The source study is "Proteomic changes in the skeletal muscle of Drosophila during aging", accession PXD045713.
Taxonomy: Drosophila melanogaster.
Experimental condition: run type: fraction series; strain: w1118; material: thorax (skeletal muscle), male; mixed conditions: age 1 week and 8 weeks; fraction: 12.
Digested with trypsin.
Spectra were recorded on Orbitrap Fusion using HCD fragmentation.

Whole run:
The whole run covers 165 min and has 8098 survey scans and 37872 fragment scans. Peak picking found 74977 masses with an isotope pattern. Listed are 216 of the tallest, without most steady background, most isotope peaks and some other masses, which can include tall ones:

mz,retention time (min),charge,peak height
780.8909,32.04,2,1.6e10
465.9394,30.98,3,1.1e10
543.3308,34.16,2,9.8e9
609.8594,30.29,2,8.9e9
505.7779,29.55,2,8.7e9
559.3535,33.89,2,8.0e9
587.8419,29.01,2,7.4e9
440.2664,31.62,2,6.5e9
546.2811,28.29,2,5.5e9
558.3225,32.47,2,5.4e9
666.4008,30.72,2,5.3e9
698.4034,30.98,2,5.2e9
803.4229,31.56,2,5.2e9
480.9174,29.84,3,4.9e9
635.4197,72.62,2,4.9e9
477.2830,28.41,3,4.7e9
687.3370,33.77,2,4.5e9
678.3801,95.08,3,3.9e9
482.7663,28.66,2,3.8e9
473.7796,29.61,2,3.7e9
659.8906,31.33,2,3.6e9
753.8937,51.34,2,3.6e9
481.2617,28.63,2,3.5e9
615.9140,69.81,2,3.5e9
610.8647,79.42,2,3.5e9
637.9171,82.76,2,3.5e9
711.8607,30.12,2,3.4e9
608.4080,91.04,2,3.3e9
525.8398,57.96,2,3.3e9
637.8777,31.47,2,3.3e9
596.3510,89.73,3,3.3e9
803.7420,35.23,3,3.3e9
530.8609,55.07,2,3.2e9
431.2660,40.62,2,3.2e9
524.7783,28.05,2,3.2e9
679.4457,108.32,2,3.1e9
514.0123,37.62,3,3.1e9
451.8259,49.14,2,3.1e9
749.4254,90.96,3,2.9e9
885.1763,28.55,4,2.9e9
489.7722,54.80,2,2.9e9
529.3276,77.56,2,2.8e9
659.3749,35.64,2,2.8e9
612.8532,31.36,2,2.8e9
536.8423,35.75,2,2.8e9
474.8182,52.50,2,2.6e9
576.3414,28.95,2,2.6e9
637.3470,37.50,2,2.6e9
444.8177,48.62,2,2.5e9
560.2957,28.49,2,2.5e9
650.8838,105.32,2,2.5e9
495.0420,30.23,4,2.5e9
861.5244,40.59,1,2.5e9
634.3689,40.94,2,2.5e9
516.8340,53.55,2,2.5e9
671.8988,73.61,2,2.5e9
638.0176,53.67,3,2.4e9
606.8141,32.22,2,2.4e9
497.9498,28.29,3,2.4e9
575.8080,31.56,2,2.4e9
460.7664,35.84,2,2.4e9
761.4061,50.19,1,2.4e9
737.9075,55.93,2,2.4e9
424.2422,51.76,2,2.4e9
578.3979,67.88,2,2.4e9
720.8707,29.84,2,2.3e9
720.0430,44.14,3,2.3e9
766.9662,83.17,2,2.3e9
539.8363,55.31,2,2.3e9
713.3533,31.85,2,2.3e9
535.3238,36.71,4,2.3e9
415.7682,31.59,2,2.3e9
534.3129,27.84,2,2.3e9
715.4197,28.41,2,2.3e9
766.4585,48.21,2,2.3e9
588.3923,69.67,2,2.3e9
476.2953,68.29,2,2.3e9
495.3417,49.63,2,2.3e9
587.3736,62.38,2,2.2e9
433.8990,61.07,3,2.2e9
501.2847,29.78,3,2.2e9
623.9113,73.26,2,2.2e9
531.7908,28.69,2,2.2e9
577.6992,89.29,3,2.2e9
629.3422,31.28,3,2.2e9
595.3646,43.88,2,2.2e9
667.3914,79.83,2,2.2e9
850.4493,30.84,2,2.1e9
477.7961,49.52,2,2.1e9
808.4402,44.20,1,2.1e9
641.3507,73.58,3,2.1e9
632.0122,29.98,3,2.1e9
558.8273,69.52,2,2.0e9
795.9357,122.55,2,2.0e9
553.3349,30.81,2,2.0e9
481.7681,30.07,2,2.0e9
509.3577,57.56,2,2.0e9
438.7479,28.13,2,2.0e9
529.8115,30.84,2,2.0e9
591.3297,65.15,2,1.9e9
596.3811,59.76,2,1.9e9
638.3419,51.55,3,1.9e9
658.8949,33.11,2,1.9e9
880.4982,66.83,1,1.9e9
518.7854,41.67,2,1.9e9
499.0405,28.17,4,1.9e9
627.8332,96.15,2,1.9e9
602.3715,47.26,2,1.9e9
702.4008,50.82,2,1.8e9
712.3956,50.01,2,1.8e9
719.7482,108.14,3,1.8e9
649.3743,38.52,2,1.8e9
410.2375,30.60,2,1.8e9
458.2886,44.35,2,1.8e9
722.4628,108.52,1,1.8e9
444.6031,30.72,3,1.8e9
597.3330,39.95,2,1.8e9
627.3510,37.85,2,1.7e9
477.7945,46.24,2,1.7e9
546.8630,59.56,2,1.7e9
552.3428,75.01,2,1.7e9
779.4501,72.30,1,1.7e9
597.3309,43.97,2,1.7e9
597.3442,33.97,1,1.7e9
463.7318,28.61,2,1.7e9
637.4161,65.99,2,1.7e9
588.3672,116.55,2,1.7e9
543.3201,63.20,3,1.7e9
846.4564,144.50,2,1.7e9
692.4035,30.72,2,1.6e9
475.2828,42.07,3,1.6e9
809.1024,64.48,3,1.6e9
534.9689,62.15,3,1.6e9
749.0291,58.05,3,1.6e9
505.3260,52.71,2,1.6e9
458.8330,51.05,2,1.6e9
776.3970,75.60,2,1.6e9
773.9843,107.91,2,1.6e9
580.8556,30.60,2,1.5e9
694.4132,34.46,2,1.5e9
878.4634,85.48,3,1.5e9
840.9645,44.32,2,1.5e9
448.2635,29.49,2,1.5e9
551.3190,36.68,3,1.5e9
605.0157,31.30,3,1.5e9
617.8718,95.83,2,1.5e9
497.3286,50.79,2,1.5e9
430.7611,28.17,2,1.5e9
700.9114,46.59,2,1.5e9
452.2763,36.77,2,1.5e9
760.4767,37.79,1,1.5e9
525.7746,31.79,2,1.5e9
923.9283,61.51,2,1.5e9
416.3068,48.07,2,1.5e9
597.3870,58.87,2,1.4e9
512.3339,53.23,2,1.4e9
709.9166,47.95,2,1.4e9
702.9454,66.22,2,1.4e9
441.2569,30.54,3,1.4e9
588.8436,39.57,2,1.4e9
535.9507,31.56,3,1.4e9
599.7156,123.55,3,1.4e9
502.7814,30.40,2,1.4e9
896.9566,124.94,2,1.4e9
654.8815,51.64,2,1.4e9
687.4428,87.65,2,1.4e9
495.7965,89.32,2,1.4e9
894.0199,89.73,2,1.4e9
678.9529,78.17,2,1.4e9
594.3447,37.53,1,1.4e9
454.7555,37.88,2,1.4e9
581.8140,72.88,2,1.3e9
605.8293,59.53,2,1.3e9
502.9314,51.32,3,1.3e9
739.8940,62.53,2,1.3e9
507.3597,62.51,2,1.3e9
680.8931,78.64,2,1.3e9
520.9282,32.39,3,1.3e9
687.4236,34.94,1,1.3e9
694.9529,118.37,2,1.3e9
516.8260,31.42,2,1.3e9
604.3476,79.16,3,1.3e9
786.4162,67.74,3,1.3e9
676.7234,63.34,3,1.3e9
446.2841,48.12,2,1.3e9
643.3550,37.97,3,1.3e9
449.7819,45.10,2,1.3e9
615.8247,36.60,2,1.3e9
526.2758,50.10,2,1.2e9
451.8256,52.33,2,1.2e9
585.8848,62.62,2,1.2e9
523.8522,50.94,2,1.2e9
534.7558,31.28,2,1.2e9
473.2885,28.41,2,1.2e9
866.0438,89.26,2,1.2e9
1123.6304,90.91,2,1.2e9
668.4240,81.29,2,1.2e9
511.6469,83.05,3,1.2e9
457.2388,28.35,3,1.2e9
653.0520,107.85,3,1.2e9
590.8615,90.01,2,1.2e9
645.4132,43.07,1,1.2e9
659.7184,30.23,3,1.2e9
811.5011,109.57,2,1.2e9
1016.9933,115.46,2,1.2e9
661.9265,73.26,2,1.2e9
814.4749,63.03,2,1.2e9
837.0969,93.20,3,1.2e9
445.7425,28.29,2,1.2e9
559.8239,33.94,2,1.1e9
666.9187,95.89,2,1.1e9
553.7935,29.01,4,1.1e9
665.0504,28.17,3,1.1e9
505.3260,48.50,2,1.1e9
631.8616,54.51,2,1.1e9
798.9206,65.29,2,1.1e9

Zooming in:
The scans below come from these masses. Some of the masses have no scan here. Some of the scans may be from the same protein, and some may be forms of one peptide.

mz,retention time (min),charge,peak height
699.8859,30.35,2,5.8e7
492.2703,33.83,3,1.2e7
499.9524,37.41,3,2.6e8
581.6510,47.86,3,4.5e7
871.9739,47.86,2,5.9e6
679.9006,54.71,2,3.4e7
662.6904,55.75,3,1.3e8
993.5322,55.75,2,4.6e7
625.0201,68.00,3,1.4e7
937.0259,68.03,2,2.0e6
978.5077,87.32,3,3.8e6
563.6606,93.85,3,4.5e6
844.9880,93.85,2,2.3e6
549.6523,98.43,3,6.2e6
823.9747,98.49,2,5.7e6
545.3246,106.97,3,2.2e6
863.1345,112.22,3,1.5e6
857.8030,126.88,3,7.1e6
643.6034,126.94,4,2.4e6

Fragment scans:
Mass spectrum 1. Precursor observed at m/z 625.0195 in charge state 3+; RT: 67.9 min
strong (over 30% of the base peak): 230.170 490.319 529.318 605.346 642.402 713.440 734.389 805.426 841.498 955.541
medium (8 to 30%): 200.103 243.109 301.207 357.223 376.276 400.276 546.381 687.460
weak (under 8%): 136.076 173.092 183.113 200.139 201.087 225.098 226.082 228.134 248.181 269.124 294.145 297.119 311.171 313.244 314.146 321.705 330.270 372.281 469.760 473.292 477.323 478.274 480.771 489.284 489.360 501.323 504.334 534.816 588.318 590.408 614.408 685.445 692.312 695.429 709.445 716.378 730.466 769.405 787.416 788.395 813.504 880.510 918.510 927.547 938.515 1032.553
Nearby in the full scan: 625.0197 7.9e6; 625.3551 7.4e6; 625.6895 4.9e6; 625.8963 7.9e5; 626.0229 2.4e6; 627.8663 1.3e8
Sequences that fit:
  [TMT6plex]-AVELAQNIAEDNK[TMT6plex] (confidence 0.99)
Fragment ions: b4 at 642.402, y5 at 805.426, b5 at 713.440, b3 at 529.318, y2 at 490.319, cleaved tag at 230.170, y4 at 734.389, b6 at 841.498, b7 at 955.541, y3 at 605.346, y1 at 376.276, b2 at 400.276, internal-QN at 243.109, internal-AQ at 200.103, b1 at 301.207, y4-H2O at 716.378, a4 at 614.408, internal-NI-CO at 200.139, y6 at 918.510, a6 at 813.504, a7 at 927.547, y5-H2O at 787.416, y2-NH3 at 473.292, a3 at 501.323, b7-NH3 at 938.515, y7 at 1032.553, a5 at 685.445, y5-NH3 at 788.395, internal-AE at 201.087, y3-NH3 at 588.318, b5-H2O at 695.429, internal-AE-CO at 173.092, internal-AQN at 314.146, a2 at 372.281, internal-NI at 228.134

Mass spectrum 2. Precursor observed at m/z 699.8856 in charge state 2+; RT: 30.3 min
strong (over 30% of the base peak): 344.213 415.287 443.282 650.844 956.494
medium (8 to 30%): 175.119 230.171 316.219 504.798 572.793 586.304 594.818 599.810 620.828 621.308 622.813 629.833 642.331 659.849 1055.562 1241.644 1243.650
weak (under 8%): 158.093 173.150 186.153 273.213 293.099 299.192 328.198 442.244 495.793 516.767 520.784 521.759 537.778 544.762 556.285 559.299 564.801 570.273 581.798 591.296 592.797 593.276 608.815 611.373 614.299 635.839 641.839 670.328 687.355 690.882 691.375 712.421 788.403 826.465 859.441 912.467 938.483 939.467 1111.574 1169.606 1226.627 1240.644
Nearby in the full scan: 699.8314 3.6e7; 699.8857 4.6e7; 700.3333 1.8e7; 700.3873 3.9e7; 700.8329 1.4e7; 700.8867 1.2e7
Sequences that fit:
  [TMT6plex]-NVPATNGGGGGLR (confidence 0.99)
Fragment ions: b1 at 344.213, y11 at 956.494, b2 at 443.282, a2 at 415.287, cleaved tag at 230.171, y1 at 175.119, a1 at 316.219, y12 at 1055.562, prec-NH3(2+) at 691.375, y11-NH3 at 939.467, b4 at 611.373, y10 at 859.441, y9 at 788.403, y8 at 687.355, y1-NH3 at 158.093, y8-NH3 at 670.328, y7-NH3 at 556.285, b5 at 712.421, b11 at 1111.574, y5-NH3 at 442.244, b6 at 826.465, y11-H2O at 938.483, prec-H2O(2+) at 690.882, y3-NH3 at 328.198

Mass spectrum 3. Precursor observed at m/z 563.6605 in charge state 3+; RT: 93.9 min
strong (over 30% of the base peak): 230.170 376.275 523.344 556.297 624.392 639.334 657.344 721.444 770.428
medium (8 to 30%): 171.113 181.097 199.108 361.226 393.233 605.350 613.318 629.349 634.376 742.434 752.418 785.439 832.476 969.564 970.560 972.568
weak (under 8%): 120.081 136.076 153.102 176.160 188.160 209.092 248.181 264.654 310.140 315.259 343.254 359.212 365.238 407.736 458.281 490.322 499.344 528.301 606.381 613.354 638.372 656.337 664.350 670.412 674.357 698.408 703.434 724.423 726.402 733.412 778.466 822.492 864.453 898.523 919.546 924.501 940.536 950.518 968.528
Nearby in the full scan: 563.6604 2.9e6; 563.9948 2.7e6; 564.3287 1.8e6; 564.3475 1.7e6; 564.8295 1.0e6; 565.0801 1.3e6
Sequences that fit:
  [TMT6plex]-YYTIPTPTFK[TMT6plex] (confidence 0.99)
Fragment ions: b3 at 657.344, y2 at 523.344, y4 at 721.444, y3 at 624.392, b4 at 770.428, y1 at 376.275, cleaved tag at 230.170, b2 at 556.297, b3-H2O at 639.334, internal-PT-CO at 171.113, b1 at 393.233, b4-H2O at 752.418, y4(2+) at 361.226, a4 at 742.434, internal-PT at 199.108, a3 at 629.349, internal-PT-H2O at 181.097, a1 at 365.238, y4-H2O at 703.434, a2 at 528.301, y3-H2O at 606.381, immonium F at 120.081, y6 at 919.546, b6 at 968.528, y5 at 822.492, immonium Y at 136.076, a6 at 940.536, b6-H2O at 950.518

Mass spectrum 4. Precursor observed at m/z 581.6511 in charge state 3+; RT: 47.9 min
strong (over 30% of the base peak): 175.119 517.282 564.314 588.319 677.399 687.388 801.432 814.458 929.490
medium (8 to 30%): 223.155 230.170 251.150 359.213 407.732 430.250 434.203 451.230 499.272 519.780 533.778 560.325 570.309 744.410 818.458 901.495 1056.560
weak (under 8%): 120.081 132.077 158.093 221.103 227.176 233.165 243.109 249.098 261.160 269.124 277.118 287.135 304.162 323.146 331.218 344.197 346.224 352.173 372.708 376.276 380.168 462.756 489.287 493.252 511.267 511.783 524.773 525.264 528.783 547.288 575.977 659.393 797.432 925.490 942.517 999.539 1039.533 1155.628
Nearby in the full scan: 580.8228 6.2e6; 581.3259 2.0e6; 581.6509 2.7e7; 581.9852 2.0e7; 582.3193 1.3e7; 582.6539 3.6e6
Sequences that fit:
  [TMT6plex]-EASAVGGQHILFER (confidence 0.99)
Fragment ions: b4 at 588.319, y4 at 564.314, y5 at 677.399, b8 at 929.490, b5 at 687.388, b3 at 517.282, y6 at 814.458, y1 at 175.119, b7 at 801.432, y9 at 1056.560, y3 at 451.230, b6 at 744.410, b9(2+) at 533.778, a4 at 560.325, y6(2+) at 407.732, a8 at 901.495, internal-HI-CO at 223.155, b1 at 359.213, b2 at 430.250, cleaved tag at 230.170, y9-H2O(2+) at 519.780, b4-H2O at 570.309, b3-H2O at 499.272, internal-HI at 251.150, y3-NH3 at 434.203, y5-H2O at 659.393, y2-NH3 at 287.135, y2 at 304.162, y8 at 999.539, y9-NH3 at 1039.533, b9-NH3(2+) at 525.264, y1-NH3 at 158.093, prec-NH3(3+) at 575.977, y4-NH3 at 547.288, y9(2+) at 528.783, internal-GGQH at 380.168, internal-FE at 277.118, a1 at 331.218, a3 at 489.287, y7 at 942.517, y10 at 1155.628, y7-NH3 at 925.490, y7-H2O(2+) at 462.756, internal-GGQ at 243.109, b9-H2O(2+) at 524.773, internal-LF-CO at 233.165, internal-LF at 261.160, internal-IL at 227.176, immonium F at 120.081, y6-NH3 at 797.432, internal-GQH at 323.146

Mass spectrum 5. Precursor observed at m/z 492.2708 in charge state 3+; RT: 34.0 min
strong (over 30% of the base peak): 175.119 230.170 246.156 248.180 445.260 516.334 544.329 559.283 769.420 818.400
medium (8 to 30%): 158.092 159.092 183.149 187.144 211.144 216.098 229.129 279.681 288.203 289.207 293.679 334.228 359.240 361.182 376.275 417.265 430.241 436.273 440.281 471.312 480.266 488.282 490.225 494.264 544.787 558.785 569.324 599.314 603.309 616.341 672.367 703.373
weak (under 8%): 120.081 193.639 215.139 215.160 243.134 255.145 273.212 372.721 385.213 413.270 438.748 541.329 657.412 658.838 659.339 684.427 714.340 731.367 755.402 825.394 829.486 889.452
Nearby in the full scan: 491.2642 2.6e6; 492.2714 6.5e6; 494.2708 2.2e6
Sequences that fit:
  [TMT6plex]-RAEWSQELAR (confidence 0.99)
Fragment ions: y1 at 175.119, y2 at 246.156, cleaved tag at 230.170, b7(2+) at 558.785, b3-NH3 at 569.324, immonium W at 159.092, y6 at 703.373, y1-NH3 at 158.092, b6(2+) at 494.264, y4 at 488.282, y3 at 359.240, y5 at 616.341, y2-NH3 at 229.129, b3(2+) at 293.679, y5-NH3 at 599.314, b2-NH3 at 440.281, b1(2+) at 193.639, y7 at 889.452, b4-NH3 at 755.402

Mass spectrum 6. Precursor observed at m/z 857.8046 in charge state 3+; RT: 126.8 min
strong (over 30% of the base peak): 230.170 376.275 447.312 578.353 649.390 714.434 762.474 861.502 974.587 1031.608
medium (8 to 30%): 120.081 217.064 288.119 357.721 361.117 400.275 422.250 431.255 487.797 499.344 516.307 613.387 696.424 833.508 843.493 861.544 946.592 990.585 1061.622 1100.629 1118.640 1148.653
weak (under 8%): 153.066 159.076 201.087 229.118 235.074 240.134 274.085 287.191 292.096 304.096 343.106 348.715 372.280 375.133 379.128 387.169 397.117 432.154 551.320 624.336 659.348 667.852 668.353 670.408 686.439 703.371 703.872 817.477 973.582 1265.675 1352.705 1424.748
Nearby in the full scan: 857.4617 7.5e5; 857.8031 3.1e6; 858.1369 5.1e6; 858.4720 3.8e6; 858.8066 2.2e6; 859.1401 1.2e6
Sequences that fit:
  [TMT6plex]-GLVNTFIGSM[Oxidation]SASAEVLAMAK[TMT6plex] (confidence 0.99)
Fragment ions: b6 at 861.502, b7 at 974.587, y4 at 649.390, y2 at 447.312, y3 at 578.353, y1 at 376.275, y5 at 762.474, b5 at 714.434, b8 at 1031.608, cleaved tag at 230.170, b4 at 613.387, b9 at 1118.640, b3 at 499.344, immonium F at 120.081, a6 at 833.508, y6 at 861.544, y7 at 990.585, b2 at 400.275, b5-H2O at 696.424, y9 at 1148.653, internal-SM[Oxidation]-H2O at 217.064, b6-H2O at 843.493, y8 at 1061.622, b9-H2O at 1100.629, internal-SAE at 288.119, a7 at 946.592, internal-SM[Oxidation] at 235.074, a5 at 686.439, internal-SA at 159.076, b10 at 1265.675, internal-GSM[Oxidation]S at 379.128, internal-AE at 201.087, internal-GSM[Oxidation]-H2O at 274.085, a2 at 372.280, internal-EV at 229.118, internal-GSM[Oxidation] at 292.096, b1 at 287.191, b11 at 1352.705

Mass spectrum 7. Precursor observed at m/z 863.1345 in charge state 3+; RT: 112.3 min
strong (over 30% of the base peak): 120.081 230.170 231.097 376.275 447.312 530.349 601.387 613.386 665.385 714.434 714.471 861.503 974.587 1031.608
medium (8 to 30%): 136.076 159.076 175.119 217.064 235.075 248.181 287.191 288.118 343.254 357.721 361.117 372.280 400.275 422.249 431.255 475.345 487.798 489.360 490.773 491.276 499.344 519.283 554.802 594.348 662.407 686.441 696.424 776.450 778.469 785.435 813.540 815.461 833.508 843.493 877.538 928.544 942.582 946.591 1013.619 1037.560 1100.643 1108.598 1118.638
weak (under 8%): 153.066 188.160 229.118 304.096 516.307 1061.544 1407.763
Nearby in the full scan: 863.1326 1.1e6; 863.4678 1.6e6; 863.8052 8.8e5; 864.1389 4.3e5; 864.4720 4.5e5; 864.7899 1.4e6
Compared with scan 6, the neutral mass is about 15.99 Da heavier. Recurring here: scan 6's b4, b5, b6, b7, b8, b9, y1 and y2. Shifted by that mass: scan 6's y3 to 594.348, y4 to 665.385, y5 to 778.469, y6 to 877.538.
Sequences that fit:
  [TMT6plex]-GLVNTFIGSM[Oxidation]SASAEVLAM[Oxidation]AK[TMT6plex] (confidence 0.99)
Fragment ions: y1 at 376.275, b6 at 861.503, cleaved tag at 230.170, b7 at 974.587, y4-CH4SO at 601.387, y2 at 447.312, b5 at 714.434, y5-CH4SO at 714.471, y3-CH4SO at 530.349, y4 at 665.385, immonium F at 120.081, b8 at 1031.608, b4 at 613.386, y3 at 594.348, y5 at 778.469, b9 at 1118.638, a6 at 833.508, b3 at 499.344, y6-CH4SO at 813.540, y9-CH4SO at 1100.643, b2 at 400.275, y7-CH4SO at 942.582, b5-H2O at 696.424, y6 at 877.538, a7 at 946.591, internal-SM[Oxidation]-H2O at 217.064, b6-H2O at 843.493, a2 at 372.280, b1 at 287.191, y8-CH4SO at 1013.619, internal-SM[Oxidation] at 235.075, a5 at 686.441, internal-SA at 159.076, internal-SAE at 288.118, internal-EV at 229.118

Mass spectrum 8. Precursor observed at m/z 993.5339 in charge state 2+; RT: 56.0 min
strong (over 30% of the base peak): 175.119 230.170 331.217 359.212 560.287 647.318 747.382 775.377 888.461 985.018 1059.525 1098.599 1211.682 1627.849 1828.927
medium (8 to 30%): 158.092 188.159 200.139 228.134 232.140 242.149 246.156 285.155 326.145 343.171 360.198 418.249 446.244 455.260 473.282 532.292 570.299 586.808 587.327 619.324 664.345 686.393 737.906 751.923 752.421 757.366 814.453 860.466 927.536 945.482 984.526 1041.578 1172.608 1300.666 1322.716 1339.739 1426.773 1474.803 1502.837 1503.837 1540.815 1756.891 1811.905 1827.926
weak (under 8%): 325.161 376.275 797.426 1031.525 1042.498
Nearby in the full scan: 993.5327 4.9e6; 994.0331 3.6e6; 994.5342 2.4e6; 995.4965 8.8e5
Sequences that fit:
  [TMT6plex]-ESNSQIGNIQVNLQGR (confidence 0.99)
Fragment ions: b5 at 775.377, cleaved tag at 230.170, y10 at 1098.599, b1 at 359.212, b8 at 1059.525, prec-NH3(2+) at 985.018, b6 at 888.461, a1 at 331.217, y11 at 1211.682, b3 at 560.287, y1 at 175.119, a5 at 747.382, y15 at 1627.849, b4 at 647.318, b9 at 1172.608, y7 at 814.453, b2 at 446.244, y5 at 587.327, b7 at 945.482, y6 at 686.393, a4 at 619.324, b10 at 1300.666, a3 at 532.292, y13 at 1426.773, y4 at 473.282, y8 at 927.536, y5-NH3 at 570.299, a2 at 418.249, y2 at 232.140, y12 at 1339.739, y3 at 360.198, b5-H2O at 757.366, y14 at 1540.815, internal-QI at 242.149, y9 at 1041.578, a6 at 860.466, prec-H2O(2+) at 984.526, y1-NH3 at 158.092, internal-NI at 228.134, y3-NH3 at 343.171, internal-IGN at 285.155, internal-NI-CO at 200.139, internal-NIQV at 455.260, y12-NH3 at 1322.716, b8-NH3 at 1042.498, a8 at 1031.525, y7-NH3 at 797.426

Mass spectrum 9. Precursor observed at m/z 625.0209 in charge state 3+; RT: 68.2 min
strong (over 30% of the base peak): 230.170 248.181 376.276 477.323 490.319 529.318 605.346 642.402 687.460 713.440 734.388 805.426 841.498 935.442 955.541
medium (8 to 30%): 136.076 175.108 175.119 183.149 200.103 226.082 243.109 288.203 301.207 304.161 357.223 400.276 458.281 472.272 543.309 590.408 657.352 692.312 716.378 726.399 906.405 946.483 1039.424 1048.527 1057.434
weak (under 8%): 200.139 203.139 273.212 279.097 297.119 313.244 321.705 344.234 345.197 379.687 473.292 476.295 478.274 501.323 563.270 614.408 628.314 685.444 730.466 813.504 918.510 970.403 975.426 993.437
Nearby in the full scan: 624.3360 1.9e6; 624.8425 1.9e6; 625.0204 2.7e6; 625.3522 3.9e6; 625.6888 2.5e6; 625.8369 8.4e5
Same precursor as scan 1 and at about the same time. Recurring here: that scan's b6, b7, y1, y2, y3, y4, y5 and y6.
Sequences that fit:
  [TMT6plex]-AVELAQNIAEDNK[TMT6plex] (confidence 0.99)
Fragment ions: b4 at 642.402, cleaved tag at 230.170, b3 at 529.318, b5 at 713.440, y5 at 805.426, y2 at 490.319, y1 at 376.276, y3 at 605.346, y4 at 734.388, b6 at 841.498, b7 at 955.541, b2 at 400.276, b1 at 301.207, internal-QN at 243.109, internal-AQ at 200.103, y4-H2O at 716.378, a4 at 614.408, a1 at 273.212, a3 at 501.323, y2-NH3 at 473.292, a5 at 685.444, y6 at 918.510, a6 at 813.504

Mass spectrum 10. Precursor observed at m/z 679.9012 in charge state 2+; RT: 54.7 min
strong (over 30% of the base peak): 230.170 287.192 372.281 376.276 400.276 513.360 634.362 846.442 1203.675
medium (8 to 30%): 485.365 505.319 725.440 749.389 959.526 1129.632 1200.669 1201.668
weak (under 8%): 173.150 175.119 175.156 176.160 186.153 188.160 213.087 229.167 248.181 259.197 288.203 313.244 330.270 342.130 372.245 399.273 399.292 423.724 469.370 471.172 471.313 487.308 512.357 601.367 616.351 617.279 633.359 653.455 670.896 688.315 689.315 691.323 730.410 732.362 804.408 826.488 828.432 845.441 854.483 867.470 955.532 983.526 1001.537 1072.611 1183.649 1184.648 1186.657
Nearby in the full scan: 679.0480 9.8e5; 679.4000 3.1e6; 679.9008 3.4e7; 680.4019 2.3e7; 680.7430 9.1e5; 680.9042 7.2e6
Sequences that fit:
  [TMT6plex]-GLLPDEEK[TMT6plex] (confidence 0.99)
Fragment ions: y5 at 846.442, b2 at 400.276, b3 at 513.360, cleaved tag at 230.170, y3 at 634.362, a2 at 372.281, y1 at 376.276, b1 at 287.192, b5 at 725.440, a3 at 485.365, y2 at 505.319, y6 at 959.526, y4 at 749.389, b6 at 854.483, b7 at 983.526, y3-H2O at 616.351, a1 at 259.197, internal-PDEE at 471.172, y7 at 1072.611, a7 at 955.532, prec-H2O(2+) at 670.896, y5-H2O at 828.432, internal-PDE at 342.130, y5(2+) at 423.724, internal-PD at 213.087, a6 at 826.488, y4-NH3 at 732.362, y2-H2O at 487.308

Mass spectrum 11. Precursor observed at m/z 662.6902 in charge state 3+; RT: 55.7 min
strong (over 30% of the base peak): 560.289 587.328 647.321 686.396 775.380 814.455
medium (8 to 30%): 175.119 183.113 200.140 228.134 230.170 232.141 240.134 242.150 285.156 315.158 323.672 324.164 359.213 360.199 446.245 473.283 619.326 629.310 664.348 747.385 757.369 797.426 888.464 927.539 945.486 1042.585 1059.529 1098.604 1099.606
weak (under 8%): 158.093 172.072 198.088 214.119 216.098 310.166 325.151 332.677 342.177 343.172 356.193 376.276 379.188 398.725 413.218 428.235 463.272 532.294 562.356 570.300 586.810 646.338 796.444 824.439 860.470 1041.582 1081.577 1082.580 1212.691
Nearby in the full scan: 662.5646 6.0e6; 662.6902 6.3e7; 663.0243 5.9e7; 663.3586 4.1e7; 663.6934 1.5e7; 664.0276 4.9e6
Same neutral mass as scan 8, at another charge and at about the same time. The peaks in common include scan 8's y3, y4, y5, y6, y7, y8, y9 and y10.
Sequences that fit:
  [TMT6plex]-ESNSQIGNIQVNLQGR (confidence 0.99)
Fragment ions: b5 at 775.380, y7 at 814.455, b3 at 560.289, y6 at 686.396, y5 at 587.328, b4 at 647.321, a5 at 747.385, y10+i at 1099.606, y10 at 1098.604, b8 at 1059.529, b1 at 359.213, b4-H2O at 629.310, y2 at 232.141, y7-NH3 at 797.426, b2 at 446.245, internal-IGN at 285.156, internal-NI-CO at 200.140, y3 at 360.199, b6 at 888.464, b7 at 945.486, y4 at 473.283, b5-H2O at 757.369, y8 at 927.539, a4 at 619.326, y1 at 175.119, cleaved tag at 230.170, internal-QI at 242.150, internal-NI at 228.134, y9+i at 1042.585, y5-NH3 at 570.300, y9 at 1041.582, internal-GN at 172.072, y10-NH3+i at 1082.580, y3-NH3 at 343.172, y10-NH3 at 1081.577, b2-H2O at 428.235, a3 at 532.294, internal-NIQ at 356.193, internal-QIGN at 413.218, internal-VN at 214.119, y1-NH3 at 158.093, internal-SQ at 216.098, internal-QVN at 342.177, a6 at 860.470, internal-SQ-H2O at 198.088

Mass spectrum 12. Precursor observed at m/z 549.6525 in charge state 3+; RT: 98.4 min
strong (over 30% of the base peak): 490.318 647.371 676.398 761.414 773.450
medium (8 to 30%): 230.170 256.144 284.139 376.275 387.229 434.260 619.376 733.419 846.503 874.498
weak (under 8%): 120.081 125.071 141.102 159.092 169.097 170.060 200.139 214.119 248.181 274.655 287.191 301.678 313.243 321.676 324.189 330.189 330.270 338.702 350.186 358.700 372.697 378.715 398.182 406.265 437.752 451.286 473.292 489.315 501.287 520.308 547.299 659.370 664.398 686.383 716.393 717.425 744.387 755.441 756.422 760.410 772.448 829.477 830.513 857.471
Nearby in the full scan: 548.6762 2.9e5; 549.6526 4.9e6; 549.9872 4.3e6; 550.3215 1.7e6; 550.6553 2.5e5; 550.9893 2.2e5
Sequences that fit:
  [TMT6plex]-GFNVNIPWNK[TMT6plex] (confidence 0.99)
Fragment ions: b5 at 761.414, y4 at 773.450, y2 at 490.318, b4 at 647.371, y3 at 676.398, cleaved tag at 230.170, a4 at 619.376, y1 at 376.275, b2 at 434.260, y4(2+) at 387.229, a5 at 733.419, internal-PW-CO at 256.144, b6 at 874.498, internal-PW at 284.139, a6 at 846.503, a3 at 520.308, y2-NH3 at 473.292, immonium W at 159.092, b1 at 287.191, y3-NH3(2+) at 330.189, y3-NH3 at 659.370, a2 at 406.265, b5-NH3 at 744.387, internal-NV at 214.119, y4-NH3 at 756.422, y4-NH3(2+) at 378.715, internal-PWN at 398.182, immonium F at 120.081, y3(2+) at 338.702, b6-NH3 at 857.471, y4-H2O at 755.441

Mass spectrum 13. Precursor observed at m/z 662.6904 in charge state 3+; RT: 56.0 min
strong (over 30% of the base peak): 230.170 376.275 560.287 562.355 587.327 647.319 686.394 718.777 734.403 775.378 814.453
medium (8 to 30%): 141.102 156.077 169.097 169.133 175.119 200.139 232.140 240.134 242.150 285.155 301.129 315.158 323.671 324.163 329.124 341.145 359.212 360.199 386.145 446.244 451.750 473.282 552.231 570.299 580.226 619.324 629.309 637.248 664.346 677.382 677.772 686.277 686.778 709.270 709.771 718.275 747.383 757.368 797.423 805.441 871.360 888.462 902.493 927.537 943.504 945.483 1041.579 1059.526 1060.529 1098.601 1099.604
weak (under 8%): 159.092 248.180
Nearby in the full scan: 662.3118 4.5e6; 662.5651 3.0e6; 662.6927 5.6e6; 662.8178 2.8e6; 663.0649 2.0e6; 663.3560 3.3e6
Same precursor as scan 11 and at about the same time. Recurring here: that scan's y3, y4, y5, y6, y7, y8, y9 and y10.
Sequences that fit:
  [TMT6plex]-ESNSQIGNIQVNLQGR (confidence 0.99)
Fragment ions: b5 at 775.378, y7 at 814.453, y6 at 686.394, cleaved tag at 230.170, b3 at 560.287, y5 at 587.327, b4 at 647.319, a5 at 747.383, y10+i at 1099.604, y10 at 1098.601, b8+i at 1060.529, b8 at 1059.526, b6 at 888.462, y1 at 175.119, b4-H2O at 629.309, y8 at 927.537, y2 at 232.140, b2 at 446.244, b7 at 945.483, b1 at 359.212, y7-NH3 at 797.423, internal-IGN at 285.155, y3 at 360.199, a4 at 619.324, y9 at 1041.579, internal-QI at 242.150, y4 at 473.282, b5-H2O at 757.368, y5-NH3 at 570.299

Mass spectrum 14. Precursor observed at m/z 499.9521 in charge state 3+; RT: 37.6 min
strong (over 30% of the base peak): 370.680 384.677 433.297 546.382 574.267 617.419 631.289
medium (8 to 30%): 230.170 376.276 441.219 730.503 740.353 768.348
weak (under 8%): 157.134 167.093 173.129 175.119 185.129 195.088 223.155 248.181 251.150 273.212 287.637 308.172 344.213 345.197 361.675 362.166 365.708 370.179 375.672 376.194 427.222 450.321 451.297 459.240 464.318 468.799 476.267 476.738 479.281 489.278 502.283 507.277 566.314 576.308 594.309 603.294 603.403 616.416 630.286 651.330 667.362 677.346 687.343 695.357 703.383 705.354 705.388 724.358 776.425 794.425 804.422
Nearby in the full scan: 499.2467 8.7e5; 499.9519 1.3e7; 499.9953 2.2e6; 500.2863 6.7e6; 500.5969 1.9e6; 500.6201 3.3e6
Sequences that fit:
  [TMT6plex]-DNDGHLALGK[TMT6plex] (confidence 0.99)
Fragment ions: b4 at 631.289, y4 at 617.419, b5(2+) at 384.677, y2 at 433.297, y3 at 546.382, b3 at 574.267, b5 at 768.348, cleaved tag at 230.170, y5 at 730.503, y1 at 376.276, a5 at 740.353, b6(2+) at 441.219, b2 at 459.240, b7(2+) at 476.738, internal-GH-CO at 167.093, b1 at 345.197, internal-GH at 195.088, internal-LA-CO at 157.134, a4 at 603.294, internal-LA at 185.129, internal-GHL at 308.172, internal-HL-CO at 223.155, internal-HL at 251.150, b5-H2O(2+) at 375.672

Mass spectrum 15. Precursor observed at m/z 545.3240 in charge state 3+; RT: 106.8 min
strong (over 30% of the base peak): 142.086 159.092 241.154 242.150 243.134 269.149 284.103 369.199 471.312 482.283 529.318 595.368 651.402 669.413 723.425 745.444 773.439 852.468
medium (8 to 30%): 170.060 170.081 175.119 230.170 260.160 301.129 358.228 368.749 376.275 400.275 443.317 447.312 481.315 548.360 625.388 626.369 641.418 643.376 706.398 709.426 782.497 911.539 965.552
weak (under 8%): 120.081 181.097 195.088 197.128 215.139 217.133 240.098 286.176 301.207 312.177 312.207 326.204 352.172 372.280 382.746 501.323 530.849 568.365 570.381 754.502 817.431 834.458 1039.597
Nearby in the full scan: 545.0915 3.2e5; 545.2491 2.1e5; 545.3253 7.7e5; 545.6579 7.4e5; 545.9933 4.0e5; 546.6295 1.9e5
Sequences that fit:
  [TMT6plex]-AGLPTLEQLLGHR (confidence 0.99)
Fragment ions: b3 at 471.312, b5 at 669.413, y5 at 595.368, b5-H2O at 651.402, y4 at 482.283, internal-QL at 242.150, y6 at 723.425, y7 at 852.468, internal-LE at 243.134, y3 at 369.199, y1 at 175.119, a3 at 443.317, b6 at 782.497, b7 at 911.539, b2 at 358.228, cleaved tag at 230.170, y6-NH3 at 706.398, y8 at 965.552, a5 at 641.418, y3-NH3 at 352.172, y7-H2O at 834.458, a6 at 754.502, b8 at 1039.597, internal-TL-H2O at 197.128, internal-GH at 195.088, b4 at 568.365, y2 at 312.177, b1 at 301.207, internal-TL at 215.139

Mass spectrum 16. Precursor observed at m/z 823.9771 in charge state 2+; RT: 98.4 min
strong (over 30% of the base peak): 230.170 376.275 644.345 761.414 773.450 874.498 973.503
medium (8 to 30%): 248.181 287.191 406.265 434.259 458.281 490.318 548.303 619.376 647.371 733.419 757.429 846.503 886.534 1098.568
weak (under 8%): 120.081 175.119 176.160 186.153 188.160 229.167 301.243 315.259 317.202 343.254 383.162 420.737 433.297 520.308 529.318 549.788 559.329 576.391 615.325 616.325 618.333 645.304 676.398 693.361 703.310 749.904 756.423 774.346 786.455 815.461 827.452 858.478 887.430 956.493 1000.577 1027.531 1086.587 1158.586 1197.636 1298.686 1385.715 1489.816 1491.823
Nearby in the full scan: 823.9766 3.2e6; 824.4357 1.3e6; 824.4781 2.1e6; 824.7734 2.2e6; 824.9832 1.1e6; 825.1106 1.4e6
The same neutral mass as scan 12, at another charge and at about the same time. The peaks in common include that scan's b2, b4, b5, b6, y1, y2, y3 and y4.
Sequences that fit:
  [TMT6plex]-GFNVNIPWNK[TMT6plex] (confidence 0.99)
Fragment ions: y4 at 773.450, b5 at 761.414, cleaved tag at 230.170, b6 at 874.498, y1 at 376.275, b3 at 548.303, a6 at 846.503, b4 at 647.371, y2 at 490.318, a4 at 619.376, a5 at 733.419, b1 at 287.191, b2 at 434.259, a2 at 406.265, y5 at 886.534, y3 at 676.398, prec-NH3(2+) at 815.461, y6 at 1000.577, a3 at 520.308, y4-NH3 at 756.423, immonium F at 120.081

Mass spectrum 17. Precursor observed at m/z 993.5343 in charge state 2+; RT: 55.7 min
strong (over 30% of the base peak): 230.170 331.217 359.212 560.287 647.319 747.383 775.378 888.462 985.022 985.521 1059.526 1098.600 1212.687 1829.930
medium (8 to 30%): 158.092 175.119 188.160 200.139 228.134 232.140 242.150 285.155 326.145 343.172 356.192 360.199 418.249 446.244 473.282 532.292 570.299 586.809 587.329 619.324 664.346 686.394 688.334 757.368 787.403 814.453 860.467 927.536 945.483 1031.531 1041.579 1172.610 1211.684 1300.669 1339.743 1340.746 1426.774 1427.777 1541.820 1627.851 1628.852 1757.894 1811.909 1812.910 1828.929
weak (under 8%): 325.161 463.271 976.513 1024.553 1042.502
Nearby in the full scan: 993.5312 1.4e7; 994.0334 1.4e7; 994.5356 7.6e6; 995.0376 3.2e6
The same precursor as scan 8 and at about the same time. The peaks in common include scan 8's y7, y8, y9, y10, y11, y12, y13 and y15.
Sequences that fit:
  [TMT6plex]-ESNSQIGNIQVNLQGR (confidence 0.99)
Fragment ions: b5 at 775.378, cleaved tag at 230.170, b1 at 359.212, y10 at 1098.600, prec-NH3(2+)+i at 985.521, b8 at 1059.526, a1 at 331.217, b6 at 888.462, b4 at 647.319, b3 at 560.287, a5 at 747.383, prec-NH3(2+) at 985.022, y11+i at 1212.687, y15+i at 1628.852, b2 at 446.244, y1 at 175.119, y11 at 1211.684, y7 at 814.453, a4 at 619.324, y5 at 587.329, b7 at 945.483, b9 at 1172.610, y6 at 686.394, y4 at 473.282, y13+i at 1427.777, y5-NH3 at 570.299, y2 at 232.140, y15 at 1627.851, a3 at 532.292, y3 at 360.199, y8 at 927.536, b10 at 1300.669, a2 at 418.249, internal-QI at 242.150, y13 at 1426.774, y12+i at 1340.746, b5-H2O at 757.368, a6 at 860.467, y12 at 1339.743, internal-IGN at 285.155, y3-NH3 at 343.172, y1-NH3 at 158.092, y9 at 1041.579, internal-NI at 228.134, internal-NI-CO at 200.139, internal-NIQ at 356.192, a8 at 1031.531, b8-NH3 at 1042.502, y9-NH3 at 1024.553

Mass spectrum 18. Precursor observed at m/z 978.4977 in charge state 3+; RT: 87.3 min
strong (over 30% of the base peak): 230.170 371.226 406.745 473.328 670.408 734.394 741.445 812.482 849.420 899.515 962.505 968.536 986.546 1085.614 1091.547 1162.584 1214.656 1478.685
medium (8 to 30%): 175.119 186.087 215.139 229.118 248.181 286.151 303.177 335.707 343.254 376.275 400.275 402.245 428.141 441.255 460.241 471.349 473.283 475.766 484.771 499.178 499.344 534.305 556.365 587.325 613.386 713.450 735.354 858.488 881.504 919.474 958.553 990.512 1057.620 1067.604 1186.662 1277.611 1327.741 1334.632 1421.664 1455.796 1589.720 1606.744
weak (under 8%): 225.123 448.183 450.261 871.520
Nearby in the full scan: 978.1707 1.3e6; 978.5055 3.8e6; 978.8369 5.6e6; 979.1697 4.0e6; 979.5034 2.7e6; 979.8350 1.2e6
Sequences that fit:
  [TMT6plex]-IGVGGGAASSVEIQGSGDAELDFNAVQR (confidence 0.99)
Fragment ions: b7 at 741.445, b12 at 1214.656, y6 at 734.394, b10-H2O at 968.536, b8 at 812.482, b6 at 670.408, y14 at 1478.685, b10 at 986.546, y10 at 1162.584, y8 at 962.505, y7 at 849.420, b9 at 899.515, cleaved tag at 230.170, b11 at 1085.614, y9 at 1091.547, y1 at 175.119, y12 at 1334.632, b3 at 499.344, y5 at 587.325, b13 at 1327.741, y2 at 303.177, y13 at 1421.664, y4 at 473.283, y15-NH3 at 1589.720, a7 at 713.450, y3 at 402.245, b1 at 343.254, b9-H2O at 881.504, a12 at 1186.662, y2-NH3 at 286.151, y11 at 1277.611, b5 at 613.386, a11 at 1057.620, internal-VE at 229.118, b4 at 556.365, b11-H2O at 1067.604, b2 at 400.275, a10 at 958.553, y15 at 1606.744, internal-QG at 186.087, a3 at 471.349, b14 at 1455.796, internal-DFNA at 448.183, a9 at 871.520

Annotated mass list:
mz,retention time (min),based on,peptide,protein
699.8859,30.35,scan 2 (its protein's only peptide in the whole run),[TMT6plex]-NVPATNGGGGGLR,RE74585p (Q9VN39) (rests on one peptide)
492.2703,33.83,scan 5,[TMT6plex]-RAEWSQELAR,"Uncharacterized protein, isoform O (A0A0B4K897)"
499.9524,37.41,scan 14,[TMT6plex]-DNDGHLALGK[TMT6plex],GstS1
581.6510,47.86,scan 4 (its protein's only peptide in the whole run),[TMT6plex]-EASAVGGQHILFER,Cyp305a1 (rests on one peptide)
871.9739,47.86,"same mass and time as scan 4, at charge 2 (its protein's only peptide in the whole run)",[TMT6plex]-EASAVGGQHILFER,Cyp305a1 (rests on one peptide)
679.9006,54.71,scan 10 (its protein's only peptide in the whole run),[TMT6plex]-GLLPDEEK[TMT6plex],Sf3a1 (rests on one peptide)
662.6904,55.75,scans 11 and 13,[TMT6plex]-ESNSQIGNIQVNLQGR,Arlr
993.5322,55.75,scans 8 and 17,[TMT6plex]-ESNSQIGNIQVNLQGR,Arlr
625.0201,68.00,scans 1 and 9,[TMT6plex]-AVELAQNIAEDNK[TMT6plex],Protein-lysine N-methyltransferase CG9643 (Q9VQJ8)
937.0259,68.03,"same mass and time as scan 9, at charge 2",[TMT6plex]-AVELAQNIAEDNK[TMT6plex],Protein-lysine N-methyltransferase CG9643 (Q9VQJ8)
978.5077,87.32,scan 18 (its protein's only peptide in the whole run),[TMT6plex]-IGVGGGAASSVEIQGSGDAELDFNAVQR,Pfas (rests on one peptide)
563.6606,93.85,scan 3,[TMT6plex]-YYTIPTPTFK[TMT6plex],Protein-lysine N-methyltransferase CG9643 (Q9VQJ8)
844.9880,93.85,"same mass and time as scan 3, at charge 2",[TMT6plex]-YYTIPTPTFK[TMT6plex],Protein-lysine N-methyltransferase CG9643 (Q9VQJ8)
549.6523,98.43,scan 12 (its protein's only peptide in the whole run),[TMT6plex]-GFNVNIPWNK[TMT6plex],HDAC6 (rests on one peptide)
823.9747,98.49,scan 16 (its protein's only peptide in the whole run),[TMT6plex]-GFNVNIPWNK[TMT6plex],HDAC6 (rests on one peptide)
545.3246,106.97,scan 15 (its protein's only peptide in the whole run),[TMT6plex]-AGLPTLEQLLGHR,PX domain-containing protein kinase-like protein (A1Z782) (rests on one peptide)
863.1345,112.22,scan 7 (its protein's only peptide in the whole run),[TMT6plex]-GLVNTFIGSM[Oxidation]SASAEVLAM[Oxidation]AK[TMT6plex],RFeSP (rests on one peptide)
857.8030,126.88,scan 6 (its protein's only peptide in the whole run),[TMT6plex]-GLVNTFIGSM[Oxidation]SASAEVLAMAK[TMT6plex],RFeSP (rests on one peptide)
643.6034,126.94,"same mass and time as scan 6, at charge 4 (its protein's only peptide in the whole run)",[TMT6plex]-GLVNTFIGSM[Oxidation]SASAEVLAMAK[TMT6plex],RFeSP (rests on one peptide)

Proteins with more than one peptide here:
- Scans 1, 3 and 9: 2 peptides of Protein-lysine N-methyltransferase CG9643 (Dmel\CG9643, Q9VQJ8). These scans cover residues 95-107 and 191-200 of its 219 residues.